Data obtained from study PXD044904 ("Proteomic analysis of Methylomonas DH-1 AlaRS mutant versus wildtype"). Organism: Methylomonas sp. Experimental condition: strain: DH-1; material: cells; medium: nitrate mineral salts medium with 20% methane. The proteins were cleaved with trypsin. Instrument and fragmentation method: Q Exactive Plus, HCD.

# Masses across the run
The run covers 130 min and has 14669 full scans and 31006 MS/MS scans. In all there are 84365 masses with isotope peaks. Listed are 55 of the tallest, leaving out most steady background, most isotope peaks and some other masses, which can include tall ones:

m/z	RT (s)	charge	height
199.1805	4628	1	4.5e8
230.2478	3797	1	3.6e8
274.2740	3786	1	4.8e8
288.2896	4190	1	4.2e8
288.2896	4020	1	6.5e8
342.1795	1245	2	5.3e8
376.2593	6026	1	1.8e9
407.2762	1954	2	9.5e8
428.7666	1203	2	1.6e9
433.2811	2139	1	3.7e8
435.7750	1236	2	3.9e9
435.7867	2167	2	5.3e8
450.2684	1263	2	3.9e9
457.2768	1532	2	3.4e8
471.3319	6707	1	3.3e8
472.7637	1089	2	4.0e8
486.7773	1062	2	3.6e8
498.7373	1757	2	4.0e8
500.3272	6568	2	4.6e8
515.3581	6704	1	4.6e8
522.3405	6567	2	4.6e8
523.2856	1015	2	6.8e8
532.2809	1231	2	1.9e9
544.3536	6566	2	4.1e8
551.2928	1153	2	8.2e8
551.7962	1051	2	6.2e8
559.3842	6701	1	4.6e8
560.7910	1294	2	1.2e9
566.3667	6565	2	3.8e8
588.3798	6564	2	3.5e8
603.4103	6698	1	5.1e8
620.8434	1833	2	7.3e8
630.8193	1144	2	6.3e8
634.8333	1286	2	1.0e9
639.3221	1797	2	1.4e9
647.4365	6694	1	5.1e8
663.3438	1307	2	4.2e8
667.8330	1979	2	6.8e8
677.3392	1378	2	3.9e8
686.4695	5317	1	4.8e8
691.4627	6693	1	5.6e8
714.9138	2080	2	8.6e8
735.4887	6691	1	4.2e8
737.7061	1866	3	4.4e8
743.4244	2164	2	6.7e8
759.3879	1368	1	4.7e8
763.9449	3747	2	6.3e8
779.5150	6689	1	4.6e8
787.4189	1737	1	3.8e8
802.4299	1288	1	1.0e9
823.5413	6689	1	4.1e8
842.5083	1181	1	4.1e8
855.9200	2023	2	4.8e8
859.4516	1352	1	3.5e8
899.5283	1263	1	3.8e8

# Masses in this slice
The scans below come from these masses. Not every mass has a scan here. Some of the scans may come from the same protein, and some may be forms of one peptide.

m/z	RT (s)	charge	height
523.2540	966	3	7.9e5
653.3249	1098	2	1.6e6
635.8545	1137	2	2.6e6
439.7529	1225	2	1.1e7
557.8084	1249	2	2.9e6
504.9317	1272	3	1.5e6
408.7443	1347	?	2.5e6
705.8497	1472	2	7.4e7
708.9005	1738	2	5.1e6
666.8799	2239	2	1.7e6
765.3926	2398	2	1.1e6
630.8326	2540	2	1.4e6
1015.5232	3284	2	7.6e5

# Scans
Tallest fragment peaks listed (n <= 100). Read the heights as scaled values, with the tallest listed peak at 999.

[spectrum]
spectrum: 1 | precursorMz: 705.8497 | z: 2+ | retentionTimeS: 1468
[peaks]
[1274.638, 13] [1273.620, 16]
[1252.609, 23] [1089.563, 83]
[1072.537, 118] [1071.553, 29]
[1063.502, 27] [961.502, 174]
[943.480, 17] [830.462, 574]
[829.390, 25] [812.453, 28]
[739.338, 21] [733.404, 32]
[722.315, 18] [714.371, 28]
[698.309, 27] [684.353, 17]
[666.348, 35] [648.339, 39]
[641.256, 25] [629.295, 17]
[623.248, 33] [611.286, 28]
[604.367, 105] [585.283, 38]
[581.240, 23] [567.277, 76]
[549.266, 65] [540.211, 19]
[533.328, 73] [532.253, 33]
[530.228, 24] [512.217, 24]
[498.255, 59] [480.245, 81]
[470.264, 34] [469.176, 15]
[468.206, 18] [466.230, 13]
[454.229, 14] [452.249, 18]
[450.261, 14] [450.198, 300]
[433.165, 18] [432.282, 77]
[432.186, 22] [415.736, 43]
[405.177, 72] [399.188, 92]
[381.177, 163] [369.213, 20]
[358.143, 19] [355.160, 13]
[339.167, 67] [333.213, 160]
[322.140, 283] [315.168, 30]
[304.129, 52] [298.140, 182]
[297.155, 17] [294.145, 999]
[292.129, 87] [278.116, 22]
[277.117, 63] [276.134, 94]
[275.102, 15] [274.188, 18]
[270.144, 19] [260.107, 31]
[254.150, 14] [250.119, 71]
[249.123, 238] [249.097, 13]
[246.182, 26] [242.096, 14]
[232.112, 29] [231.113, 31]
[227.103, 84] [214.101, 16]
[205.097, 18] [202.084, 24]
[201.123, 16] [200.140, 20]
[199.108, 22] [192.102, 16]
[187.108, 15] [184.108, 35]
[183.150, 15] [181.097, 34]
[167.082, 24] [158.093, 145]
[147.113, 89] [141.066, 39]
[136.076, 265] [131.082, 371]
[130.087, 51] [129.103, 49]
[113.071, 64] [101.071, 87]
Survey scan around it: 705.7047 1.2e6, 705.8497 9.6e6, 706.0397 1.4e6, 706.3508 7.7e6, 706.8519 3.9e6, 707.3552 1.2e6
Ranked matches: unidentified

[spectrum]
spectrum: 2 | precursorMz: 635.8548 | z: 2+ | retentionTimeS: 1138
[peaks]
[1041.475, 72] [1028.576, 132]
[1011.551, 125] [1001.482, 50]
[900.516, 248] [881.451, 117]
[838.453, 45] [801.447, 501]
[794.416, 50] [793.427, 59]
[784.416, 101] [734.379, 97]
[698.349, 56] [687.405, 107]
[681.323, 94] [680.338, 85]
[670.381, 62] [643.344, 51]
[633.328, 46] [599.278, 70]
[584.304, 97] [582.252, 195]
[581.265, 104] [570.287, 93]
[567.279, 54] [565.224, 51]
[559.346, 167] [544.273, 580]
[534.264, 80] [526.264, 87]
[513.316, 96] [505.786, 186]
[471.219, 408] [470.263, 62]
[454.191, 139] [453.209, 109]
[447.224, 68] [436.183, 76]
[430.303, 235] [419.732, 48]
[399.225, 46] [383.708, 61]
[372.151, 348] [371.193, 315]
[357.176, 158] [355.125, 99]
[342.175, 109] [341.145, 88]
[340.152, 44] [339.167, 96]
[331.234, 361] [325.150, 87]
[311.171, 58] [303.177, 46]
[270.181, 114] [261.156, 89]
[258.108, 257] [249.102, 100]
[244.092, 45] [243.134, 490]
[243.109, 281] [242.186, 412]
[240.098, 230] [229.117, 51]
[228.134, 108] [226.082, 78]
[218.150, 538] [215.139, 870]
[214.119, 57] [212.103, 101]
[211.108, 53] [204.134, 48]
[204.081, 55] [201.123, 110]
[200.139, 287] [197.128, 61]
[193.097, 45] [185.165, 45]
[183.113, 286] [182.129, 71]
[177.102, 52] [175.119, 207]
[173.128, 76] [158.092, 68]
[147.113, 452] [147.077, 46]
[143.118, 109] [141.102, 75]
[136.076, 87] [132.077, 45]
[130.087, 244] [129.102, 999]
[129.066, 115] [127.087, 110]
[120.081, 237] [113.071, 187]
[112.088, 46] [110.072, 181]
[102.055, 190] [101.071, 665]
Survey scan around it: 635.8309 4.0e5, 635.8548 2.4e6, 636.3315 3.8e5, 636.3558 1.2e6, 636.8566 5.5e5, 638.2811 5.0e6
Ranked matches: {"LEQVNQEVIAK": 0.99}
Ion assignments: y1 (147.113), y2 (218.150), y3 (331.234), y4 (430.303), y5 (559.346), y6 (687.405), y7 (801.447), y8 (900.516), y9 (1028.576), b2 (243.134), b3 (371.193), b4 (470.263), b5 (584.304), y1-H2O (129.102), y1-NH3 (130.087), y2-H2O (200.139), y2-NH3 (201.123), y6-NH3 (670.381), y7-NH3 (784.416), y9-NH3 (1011.551), y9-H2O 2+ (505.786), b5-NH3 (567.279), a2 (215.139), int EQV-H2O (339.167), int QVN (342.175), int EQV (357.176), int NQE (372.151), int EQVN (471.219), imm. Q (101.071), imm. E (102.055)

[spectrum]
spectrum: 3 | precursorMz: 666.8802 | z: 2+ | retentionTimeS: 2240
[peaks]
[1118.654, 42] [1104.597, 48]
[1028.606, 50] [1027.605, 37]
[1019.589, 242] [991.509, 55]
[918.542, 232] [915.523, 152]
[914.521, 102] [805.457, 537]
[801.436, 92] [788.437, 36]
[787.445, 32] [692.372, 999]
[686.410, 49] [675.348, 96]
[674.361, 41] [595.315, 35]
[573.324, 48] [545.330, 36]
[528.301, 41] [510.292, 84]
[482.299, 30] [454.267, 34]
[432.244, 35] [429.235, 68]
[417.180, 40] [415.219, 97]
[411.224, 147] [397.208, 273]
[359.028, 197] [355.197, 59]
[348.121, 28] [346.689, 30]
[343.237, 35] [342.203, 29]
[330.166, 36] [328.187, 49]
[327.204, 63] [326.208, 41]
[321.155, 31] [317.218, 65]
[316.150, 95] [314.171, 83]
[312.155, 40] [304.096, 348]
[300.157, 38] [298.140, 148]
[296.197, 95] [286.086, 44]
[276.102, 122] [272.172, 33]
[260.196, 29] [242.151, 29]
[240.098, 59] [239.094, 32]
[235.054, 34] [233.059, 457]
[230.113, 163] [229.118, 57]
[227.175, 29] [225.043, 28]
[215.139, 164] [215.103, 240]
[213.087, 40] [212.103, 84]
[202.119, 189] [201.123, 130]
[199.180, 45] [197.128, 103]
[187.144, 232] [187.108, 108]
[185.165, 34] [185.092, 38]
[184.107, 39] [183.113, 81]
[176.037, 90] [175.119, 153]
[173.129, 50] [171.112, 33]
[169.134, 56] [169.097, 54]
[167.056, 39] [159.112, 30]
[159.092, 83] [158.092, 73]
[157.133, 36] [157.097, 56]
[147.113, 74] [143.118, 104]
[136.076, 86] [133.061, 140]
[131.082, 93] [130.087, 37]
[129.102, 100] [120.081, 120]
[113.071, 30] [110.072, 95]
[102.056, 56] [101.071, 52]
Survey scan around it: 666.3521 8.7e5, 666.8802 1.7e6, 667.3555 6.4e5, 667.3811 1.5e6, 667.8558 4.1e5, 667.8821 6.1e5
Ranked matches: {"VDVTIIPSGLYR": 0.99}
Ion assignments: y1 (175.119), y5 (595.315), y6 (692.372), y6 2+ (346.689), y7 (805.457), y8 (918.542), y9 (1019.589), y10 (1118.654), b2 (215.103), b3 (314.171), b4 (415.219), b5 (528.301), y1-NH3 (158.092), y2-NH3 (321.155), y6-H2O (674.361), y6-NH3 (675.348), y7-H2O (787.445), y7-NH3 (788.437), b4-H2O (397.208), a2 (187.108), int DVT-H2O (298.140), int DVT (316.150), int IPSG (355.197), int DVTI (429.235), imm. Y (136.076)

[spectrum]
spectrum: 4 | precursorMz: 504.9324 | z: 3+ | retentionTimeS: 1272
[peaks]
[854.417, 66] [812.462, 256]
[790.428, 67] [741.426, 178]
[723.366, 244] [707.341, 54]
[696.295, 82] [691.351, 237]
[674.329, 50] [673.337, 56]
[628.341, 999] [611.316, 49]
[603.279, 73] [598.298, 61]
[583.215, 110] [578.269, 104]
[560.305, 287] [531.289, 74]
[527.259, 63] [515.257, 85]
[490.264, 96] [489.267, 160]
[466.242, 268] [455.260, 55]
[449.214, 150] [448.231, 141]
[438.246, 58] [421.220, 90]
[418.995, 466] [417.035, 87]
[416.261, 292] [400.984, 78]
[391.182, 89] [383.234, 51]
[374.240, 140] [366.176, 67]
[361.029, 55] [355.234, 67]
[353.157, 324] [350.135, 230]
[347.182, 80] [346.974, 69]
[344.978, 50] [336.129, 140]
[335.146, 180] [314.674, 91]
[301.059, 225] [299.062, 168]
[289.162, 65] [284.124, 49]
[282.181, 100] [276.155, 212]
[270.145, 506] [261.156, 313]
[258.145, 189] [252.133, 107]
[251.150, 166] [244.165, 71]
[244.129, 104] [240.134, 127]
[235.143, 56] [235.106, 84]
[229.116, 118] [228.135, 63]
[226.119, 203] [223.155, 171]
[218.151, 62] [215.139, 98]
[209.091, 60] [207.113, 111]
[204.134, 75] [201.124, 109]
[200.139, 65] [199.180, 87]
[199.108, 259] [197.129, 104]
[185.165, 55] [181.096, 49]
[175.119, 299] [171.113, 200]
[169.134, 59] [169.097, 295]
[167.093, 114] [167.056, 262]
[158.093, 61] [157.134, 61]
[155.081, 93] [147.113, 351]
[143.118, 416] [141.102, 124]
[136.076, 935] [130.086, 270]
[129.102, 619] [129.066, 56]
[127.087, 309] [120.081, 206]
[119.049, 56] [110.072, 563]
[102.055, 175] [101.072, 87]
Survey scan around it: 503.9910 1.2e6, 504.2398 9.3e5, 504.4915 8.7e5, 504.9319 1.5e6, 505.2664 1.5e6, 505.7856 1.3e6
Ranked matches: {"QSHIPGAVYADLNK": 0.99}
Ion assignments: y1 (147.113), y2 (261.156), y3 (374.240), y4 (489.267), y5 (560.305), y6 (723.366), b3 (353.157), b4 (466.242), b7 (691.351), b8 (790.428), y1-H2O (129.102), y1-NH3 (130.086), y2-NH3 (244.129), b3-H2O (335.146), b3-NH3 (336.129), b4-H2O (448.231), b4-NH3 (449.214), b7-H2O (673.337), b7-NH3 (674.329), a1 (101.072), a4 (438.246), int PGA (226.119), int GAV (228.135), int YAD (350.135), imm. H (110.072), imm. Y (136.076)

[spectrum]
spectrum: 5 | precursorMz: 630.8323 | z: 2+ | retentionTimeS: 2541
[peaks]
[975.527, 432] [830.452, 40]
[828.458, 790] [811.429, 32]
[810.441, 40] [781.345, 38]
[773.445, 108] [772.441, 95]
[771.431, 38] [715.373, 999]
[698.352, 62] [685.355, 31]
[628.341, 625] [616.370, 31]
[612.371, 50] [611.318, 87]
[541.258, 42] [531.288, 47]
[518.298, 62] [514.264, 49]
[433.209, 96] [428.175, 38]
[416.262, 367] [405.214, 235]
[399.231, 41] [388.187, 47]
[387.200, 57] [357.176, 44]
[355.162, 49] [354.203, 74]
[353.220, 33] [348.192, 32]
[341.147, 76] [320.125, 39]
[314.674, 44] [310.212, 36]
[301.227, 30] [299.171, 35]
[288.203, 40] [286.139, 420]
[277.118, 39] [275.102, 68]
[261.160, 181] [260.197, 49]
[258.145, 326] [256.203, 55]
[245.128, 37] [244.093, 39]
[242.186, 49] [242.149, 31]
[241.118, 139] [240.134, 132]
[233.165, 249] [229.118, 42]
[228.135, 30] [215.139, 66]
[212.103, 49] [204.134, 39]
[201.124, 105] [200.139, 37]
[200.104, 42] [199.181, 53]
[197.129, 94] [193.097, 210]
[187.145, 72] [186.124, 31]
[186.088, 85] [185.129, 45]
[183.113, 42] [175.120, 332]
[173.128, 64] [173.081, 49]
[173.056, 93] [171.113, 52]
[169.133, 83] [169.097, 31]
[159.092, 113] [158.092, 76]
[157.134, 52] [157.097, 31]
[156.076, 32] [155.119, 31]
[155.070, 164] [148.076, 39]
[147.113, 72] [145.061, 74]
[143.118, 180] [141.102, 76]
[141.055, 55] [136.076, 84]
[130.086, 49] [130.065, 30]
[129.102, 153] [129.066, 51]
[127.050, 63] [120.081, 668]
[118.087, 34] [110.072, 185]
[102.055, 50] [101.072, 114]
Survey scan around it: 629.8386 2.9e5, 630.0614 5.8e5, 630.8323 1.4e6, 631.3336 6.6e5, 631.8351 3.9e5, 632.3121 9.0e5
Ranked matches: {"N[+0.9840]GLFLSPDQLR": 0.99}
Ion assignments: y1 (175.120), y2 (288.203), y3 (416.262), y4 (531.288), y5 (628.341), y5 2+ (314.674), y6 (715.373), y7 (828.458), y8 (975.527), b2 (173.056), b3 (286.139), b4 (433.209), y1-NH3 (158.092), y3-NH3 (399.231), y4-NH3 (514.264), y5-NH3 (611.318), y6-NH3 (698.352), y7-H2O (810.441), y7-NH3 (811.429), a2 (145.061), a3 (258.145), a4 (405.214), int GL-CO (143.118), int GL (171.113), int LS-CO (173.128), int LS-H2O (183.113), int LS (201.124), int LF-CO (233.165), int QL (242.149), int DQ (244.093), int LF (261.160), int PDQ (341.147), int FLS (348.192), int DQL (357.176), int SPDQ (428.175), imm. Q (101.072), imm. F (120.081)

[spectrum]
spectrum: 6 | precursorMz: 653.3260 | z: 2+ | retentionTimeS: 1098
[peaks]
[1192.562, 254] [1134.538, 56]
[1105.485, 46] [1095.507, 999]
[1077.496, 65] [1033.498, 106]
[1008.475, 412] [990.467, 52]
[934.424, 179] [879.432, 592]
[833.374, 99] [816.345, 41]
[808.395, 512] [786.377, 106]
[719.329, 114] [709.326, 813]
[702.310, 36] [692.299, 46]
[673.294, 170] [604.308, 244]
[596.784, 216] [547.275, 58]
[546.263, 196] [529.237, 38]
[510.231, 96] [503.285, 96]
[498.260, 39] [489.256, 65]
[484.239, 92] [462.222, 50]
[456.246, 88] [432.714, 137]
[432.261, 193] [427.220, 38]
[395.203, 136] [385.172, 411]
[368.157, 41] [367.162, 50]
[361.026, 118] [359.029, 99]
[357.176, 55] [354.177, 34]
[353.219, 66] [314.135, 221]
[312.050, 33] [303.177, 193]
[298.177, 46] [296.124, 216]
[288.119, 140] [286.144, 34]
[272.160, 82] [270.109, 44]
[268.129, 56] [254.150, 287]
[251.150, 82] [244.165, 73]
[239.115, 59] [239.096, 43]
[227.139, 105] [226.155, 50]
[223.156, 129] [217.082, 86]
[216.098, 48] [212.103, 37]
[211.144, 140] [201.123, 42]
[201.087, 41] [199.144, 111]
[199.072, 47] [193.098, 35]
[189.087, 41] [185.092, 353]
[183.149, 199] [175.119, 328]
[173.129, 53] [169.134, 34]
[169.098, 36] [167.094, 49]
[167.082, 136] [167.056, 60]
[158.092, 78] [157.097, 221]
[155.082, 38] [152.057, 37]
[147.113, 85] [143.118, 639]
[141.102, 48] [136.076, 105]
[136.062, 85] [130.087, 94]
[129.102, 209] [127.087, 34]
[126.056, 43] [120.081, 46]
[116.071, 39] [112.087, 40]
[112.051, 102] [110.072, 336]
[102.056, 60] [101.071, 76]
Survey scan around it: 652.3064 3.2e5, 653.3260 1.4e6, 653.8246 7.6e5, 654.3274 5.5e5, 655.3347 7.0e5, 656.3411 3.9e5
Ranked matches: {"IPSEAVYNEGAR": 0.99}
Ion assignments: y1 (175.119), y3 (303.177), y5 (546.263), y6 (709.326), y7 (808.395), y8 (879.432), y9 (1008.475), y10 (1095.507), y11 (1192.562), y11 2+ (596.784), b2 (211.144), b3 (298.177), b4 (427.220), b5 (498.260), y1-NH3 (158.092), y5-NH3 (529.237), y6-NH3 (692.299), y9-H2O (990.467), y10-H2O (1077.496), a2 (183.149), int SEA-H2O (270.109), int SEA (288.119), int PSE-H2O (296.124), int PSE (314.135), int PSEA (385.172), int PSEAV (484.239), imm. E (102.056), imm. R-NH3 (112.087), imm. Y (136.076)

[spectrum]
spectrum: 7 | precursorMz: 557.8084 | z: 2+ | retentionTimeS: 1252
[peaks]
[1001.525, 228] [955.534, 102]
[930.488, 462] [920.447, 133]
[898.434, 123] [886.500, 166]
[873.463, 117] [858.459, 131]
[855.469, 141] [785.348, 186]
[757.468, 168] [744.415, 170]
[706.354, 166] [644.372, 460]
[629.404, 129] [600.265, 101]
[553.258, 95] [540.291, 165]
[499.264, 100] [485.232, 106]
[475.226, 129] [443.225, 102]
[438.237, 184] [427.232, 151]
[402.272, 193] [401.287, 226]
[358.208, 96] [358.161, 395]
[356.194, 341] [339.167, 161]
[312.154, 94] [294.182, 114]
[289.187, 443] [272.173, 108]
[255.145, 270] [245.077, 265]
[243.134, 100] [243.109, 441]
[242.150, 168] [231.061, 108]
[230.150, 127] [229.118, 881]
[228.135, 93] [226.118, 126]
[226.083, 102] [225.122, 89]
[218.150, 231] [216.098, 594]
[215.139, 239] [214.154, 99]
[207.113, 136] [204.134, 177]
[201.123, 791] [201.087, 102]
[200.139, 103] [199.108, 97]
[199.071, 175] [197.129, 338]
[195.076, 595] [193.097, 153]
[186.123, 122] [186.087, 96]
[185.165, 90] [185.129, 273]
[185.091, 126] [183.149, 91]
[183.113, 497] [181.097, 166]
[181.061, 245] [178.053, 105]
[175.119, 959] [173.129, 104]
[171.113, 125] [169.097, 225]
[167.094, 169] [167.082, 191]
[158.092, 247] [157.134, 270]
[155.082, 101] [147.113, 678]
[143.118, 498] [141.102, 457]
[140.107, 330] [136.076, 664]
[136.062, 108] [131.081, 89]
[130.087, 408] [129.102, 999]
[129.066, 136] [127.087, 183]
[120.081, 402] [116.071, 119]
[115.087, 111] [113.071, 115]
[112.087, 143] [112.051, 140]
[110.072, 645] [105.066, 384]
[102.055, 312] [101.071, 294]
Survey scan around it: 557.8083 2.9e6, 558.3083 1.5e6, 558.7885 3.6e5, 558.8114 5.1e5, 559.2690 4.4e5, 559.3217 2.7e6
Ranked matches: {"LDEINQIAAK": 0.99}
Ion assignments: y1 (147.113), y2 (218.150), y3 (289.187), y4 (402.272), y6 (644.372), y8 (886.500), y9 (1001.525), b2 (229.118), b3 (358.161), y1-H2O (129.102), y1-NH3 (130.087), y2-H2O (200.139), a2 (201.123), int INQ (356.194), int NQIA (427.232), imm. Q (101.071), imm. E (102.055)

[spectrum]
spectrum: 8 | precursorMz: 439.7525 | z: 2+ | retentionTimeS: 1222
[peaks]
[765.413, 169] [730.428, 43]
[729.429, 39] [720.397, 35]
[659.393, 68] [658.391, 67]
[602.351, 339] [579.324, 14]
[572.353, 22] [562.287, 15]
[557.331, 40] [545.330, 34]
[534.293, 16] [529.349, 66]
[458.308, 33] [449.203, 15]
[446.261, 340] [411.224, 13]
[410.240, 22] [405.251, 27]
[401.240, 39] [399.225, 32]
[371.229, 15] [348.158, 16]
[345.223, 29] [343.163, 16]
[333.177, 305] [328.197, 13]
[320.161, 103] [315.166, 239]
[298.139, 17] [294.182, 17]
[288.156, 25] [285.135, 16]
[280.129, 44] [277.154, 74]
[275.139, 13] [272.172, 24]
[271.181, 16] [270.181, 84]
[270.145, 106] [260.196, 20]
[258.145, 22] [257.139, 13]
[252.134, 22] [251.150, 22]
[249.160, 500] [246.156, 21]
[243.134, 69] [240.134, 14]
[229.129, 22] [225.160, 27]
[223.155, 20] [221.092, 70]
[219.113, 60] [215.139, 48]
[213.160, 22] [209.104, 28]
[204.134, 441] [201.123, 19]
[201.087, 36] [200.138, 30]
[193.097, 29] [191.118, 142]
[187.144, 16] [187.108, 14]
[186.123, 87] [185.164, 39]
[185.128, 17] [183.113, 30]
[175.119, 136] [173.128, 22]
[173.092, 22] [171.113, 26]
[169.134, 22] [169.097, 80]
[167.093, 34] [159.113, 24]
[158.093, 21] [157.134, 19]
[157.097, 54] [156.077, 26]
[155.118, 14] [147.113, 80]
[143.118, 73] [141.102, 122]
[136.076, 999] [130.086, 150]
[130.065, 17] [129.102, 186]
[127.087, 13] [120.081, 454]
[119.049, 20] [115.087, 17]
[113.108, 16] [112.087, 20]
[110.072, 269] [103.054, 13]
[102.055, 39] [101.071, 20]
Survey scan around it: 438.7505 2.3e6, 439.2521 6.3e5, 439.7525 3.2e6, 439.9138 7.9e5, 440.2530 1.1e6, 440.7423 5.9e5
Ranked matches: {"FAEAIVAR selected as M+2": 0.95}
Ion assignments: y1 (175.119), y2 (246.156), y3 (345.223), y4 (458.308), y5 (529.349), y6 (658.391), y7 (729.429), b2 (219.113), b3 (348.158), y1-NH3 (158.093), y2-NH3 (229.129), y3-NH3 (328.197), a2 (191.118), a3 (320.161), imm. E (102.055), imm. R-NH3 (112.087), imm. F (120.081), y6 isotope (659.393), y7 isotope (730.428)

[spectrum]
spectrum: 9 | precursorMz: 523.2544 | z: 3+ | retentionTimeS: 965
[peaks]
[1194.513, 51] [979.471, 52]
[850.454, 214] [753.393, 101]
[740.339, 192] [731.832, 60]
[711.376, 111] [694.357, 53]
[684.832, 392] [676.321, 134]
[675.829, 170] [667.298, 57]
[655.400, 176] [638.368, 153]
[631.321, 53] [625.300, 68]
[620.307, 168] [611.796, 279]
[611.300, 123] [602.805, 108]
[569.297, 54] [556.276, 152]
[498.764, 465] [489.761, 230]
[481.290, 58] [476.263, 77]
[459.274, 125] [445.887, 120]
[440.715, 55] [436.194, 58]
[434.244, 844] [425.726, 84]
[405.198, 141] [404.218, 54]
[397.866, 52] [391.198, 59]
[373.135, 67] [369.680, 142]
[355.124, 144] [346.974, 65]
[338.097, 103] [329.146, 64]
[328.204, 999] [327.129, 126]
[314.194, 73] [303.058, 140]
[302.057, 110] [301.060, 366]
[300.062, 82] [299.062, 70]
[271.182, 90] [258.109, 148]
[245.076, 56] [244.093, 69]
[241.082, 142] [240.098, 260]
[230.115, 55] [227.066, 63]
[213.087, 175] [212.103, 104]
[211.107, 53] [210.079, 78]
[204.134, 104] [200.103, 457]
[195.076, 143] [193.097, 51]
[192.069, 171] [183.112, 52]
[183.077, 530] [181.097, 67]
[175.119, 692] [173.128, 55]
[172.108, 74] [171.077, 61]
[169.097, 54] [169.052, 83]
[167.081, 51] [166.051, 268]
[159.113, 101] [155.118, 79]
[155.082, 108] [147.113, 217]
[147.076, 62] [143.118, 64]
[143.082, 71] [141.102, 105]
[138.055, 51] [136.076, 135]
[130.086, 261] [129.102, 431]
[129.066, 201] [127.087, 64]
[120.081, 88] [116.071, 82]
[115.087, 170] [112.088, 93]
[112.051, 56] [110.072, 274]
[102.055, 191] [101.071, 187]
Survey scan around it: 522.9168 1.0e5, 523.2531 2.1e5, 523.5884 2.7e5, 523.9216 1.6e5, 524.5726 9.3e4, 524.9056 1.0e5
Ranked matches: {"AQEQDEPDNPLRR": 0.99}
Ion assignments: y1 (175.119), y4 2+ (271.182), y5 (655.400), y5 2+ (328.204), y7 2+ (434.244), y8 2+ (498.764), y9 2+ (556.276), y10 2+ (620.307), y11 2+ (684.832), b2 (200.103), b3 (329.146), y2-NH3 (314.194), y5-NH3 (638.368), y7-NH3 (850.454), y7-NH3 2+ (425.726), y8-H2O 2+ (489.761), y10-H2O 2+ (611.300), y10-NH3 2+ (611.796), y11-H2O 2+ (675.829), y11-NH3 2+ (676.321), y12-NH3 2+ (740.339), b2-NH3 (183.077), a2 (172.108), int NP (212.103), int PD (213.087), int DE-H2O (227.066), int QE-CO (230.115), int QE-H2O (240.098), int QD (244.093), int DE (245.076), int QE (258.109), int PDN (327.129), int EQD-H2O (355.124), int EQD (373.135), int NPLR (481.290), imm. Q (101.071), imm. E (102.055), imm. R-NH3 (112.088)

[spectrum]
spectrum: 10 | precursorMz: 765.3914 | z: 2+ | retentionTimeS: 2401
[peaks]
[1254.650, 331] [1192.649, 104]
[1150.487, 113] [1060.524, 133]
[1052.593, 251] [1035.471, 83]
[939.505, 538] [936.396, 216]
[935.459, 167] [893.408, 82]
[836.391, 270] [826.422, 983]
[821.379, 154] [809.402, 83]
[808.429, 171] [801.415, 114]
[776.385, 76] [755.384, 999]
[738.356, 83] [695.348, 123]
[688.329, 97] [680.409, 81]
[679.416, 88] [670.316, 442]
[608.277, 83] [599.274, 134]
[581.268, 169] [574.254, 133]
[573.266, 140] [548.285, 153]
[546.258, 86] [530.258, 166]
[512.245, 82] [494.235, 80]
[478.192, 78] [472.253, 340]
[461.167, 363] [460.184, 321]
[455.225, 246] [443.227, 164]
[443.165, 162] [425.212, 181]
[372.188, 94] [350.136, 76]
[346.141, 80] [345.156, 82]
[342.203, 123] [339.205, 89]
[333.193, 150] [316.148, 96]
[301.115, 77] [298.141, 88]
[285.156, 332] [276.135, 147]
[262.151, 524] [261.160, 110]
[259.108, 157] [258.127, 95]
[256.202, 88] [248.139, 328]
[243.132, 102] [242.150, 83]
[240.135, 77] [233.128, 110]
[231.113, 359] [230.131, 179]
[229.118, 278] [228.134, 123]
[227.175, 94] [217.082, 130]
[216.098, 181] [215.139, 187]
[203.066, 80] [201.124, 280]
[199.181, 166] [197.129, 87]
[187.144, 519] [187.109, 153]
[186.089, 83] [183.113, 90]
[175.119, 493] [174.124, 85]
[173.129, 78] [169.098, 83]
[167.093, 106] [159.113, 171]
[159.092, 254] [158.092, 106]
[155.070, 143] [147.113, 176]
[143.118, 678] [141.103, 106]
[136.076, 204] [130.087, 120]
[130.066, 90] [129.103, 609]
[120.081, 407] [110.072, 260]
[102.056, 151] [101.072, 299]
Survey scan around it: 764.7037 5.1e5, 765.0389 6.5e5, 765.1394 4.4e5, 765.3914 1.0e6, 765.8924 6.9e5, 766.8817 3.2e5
Ranked matches: {"QFSDLIAPWPAER": 0.99}
Ion assignments: y1 (175.119), y4 (472.253), y6 (755.384), y7 (826.422), y8 (939.505), y9 (1052.593), y11 (1254.650), b2 (276.135), b4 (478.192), y1-NH3 (158.092), y4-NH3 (455.225), y6-NH3 (738.356), y7-NH3 (809.402), b2-H2O (258.127), b2-NH3 (259.108), b3-H2O (345.156), b3-NH3 (346.141), b4-H2O (460.184), b4-NH3 (461.167), b5-H2O (573.266), b5-NH3 (574.254), a1 (101.072), a2 (248.139), int PAE (298.141), int DLI (342.203), int FSD (350.136), imm. E (102.056), imm. F (120.081), imm. W (159.092)

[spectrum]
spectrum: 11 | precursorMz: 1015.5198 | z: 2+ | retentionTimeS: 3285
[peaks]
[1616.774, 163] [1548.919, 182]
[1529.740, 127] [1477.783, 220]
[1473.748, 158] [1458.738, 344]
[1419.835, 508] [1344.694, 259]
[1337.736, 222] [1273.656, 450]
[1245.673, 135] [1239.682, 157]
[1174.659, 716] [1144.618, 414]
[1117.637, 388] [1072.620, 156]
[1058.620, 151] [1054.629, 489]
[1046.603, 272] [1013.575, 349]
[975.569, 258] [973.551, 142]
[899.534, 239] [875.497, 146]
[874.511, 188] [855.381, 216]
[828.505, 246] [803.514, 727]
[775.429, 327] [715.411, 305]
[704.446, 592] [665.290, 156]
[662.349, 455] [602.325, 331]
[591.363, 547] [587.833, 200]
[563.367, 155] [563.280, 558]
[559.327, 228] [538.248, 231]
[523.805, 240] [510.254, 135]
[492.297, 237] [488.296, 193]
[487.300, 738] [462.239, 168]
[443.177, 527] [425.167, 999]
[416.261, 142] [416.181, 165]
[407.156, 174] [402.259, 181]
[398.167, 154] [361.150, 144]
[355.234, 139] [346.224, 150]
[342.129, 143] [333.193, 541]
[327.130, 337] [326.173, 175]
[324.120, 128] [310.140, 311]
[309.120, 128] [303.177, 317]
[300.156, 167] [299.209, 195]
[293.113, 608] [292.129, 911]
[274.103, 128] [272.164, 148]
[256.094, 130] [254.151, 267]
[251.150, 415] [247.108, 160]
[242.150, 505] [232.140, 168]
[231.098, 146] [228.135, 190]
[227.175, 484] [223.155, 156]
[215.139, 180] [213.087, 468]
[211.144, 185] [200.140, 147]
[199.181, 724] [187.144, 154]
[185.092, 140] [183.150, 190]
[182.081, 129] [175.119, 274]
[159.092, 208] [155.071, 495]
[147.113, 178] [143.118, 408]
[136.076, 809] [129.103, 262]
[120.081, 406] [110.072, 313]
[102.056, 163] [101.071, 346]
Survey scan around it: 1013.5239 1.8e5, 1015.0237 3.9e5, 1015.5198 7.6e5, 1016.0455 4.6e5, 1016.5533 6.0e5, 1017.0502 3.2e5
Ranked matches: {"LLADSANAEMNALIDALAGR selected as M+1": 0.98}
Ion assignments: y1 (175.119), y2 (232.140), y3 (303.177), y4 (416.261), y5 (487.300), y6 (602.325), y7 (715.411), y9 (899.534), y10 (1013.575), y11 (1144.618), y12 (1273.656), y13 (1344.694), y14 (1458.738), b2 (227.175), a2 (199.181), int LAG (242.150), int ADS-H2O (256.094), int ADS (274.103), int LAD (300.156), imm. E (102.056)

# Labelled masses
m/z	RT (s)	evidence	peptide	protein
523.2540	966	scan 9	AQEQDEPDNPLRR	a variant or close relative of Cobalamin biosynthesis protein CobN (A0A177NC91)
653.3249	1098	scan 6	IPSEAVYNEGAR	Cobalamin biosynthesis protein CobN (A0A177NC91)
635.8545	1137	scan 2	LEQVNQEVIAK	Cobalamin biosynthesis protein CobN (A0A177NC91)
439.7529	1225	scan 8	FAEAIVAR selected as M+2	Cobalamin biosynthesis protein CobN (A0A177NC91)
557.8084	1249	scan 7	LDEINQIAAK	Cobalamin biosynthesis protein CobN (A0A177NC91)
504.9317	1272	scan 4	QSHIPGAVYADLNK	3-mercaptopyruvate sulfurtransferase (A0A177N4I9)
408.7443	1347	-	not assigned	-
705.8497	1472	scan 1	not assigned	-
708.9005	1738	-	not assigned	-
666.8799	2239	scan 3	VDVTIIPSGLYR	Cobalamin biosynthesis protein CobN (A0A177NC91)
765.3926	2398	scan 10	QFSDLIAPWPAER	3-mercaptopyruvate sulfurtransferase (A0A177N4I9)
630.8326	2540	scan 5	N[+0.9840]GLFLSPDQLR	3-mercaptopyruvate sulfurtransferase (A0A177N4I9)
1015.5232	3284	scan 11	LLADSANAEMNALIDALAGR selected as M+1	Cobalamin biosynthesis protein CobN (A0A177NC91)

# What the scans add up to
- Scans 2, 3, 6, 7, 8, 9 and 11: 7 peptides of Cobalamin biosynthesis protein CobN (A1507_13890, A0A177NC91, Methylomonas koyamae) or of its close relatives.
- Scans 4, 5 and 10: 3 peptides of 3-mercaptopyruvate sulfurtransferase (A1507_02655, A0A177N4I9, Methylomonas koyamae). These scans cover residues 42-55, 210-220 and 222-234 of its 289 residues.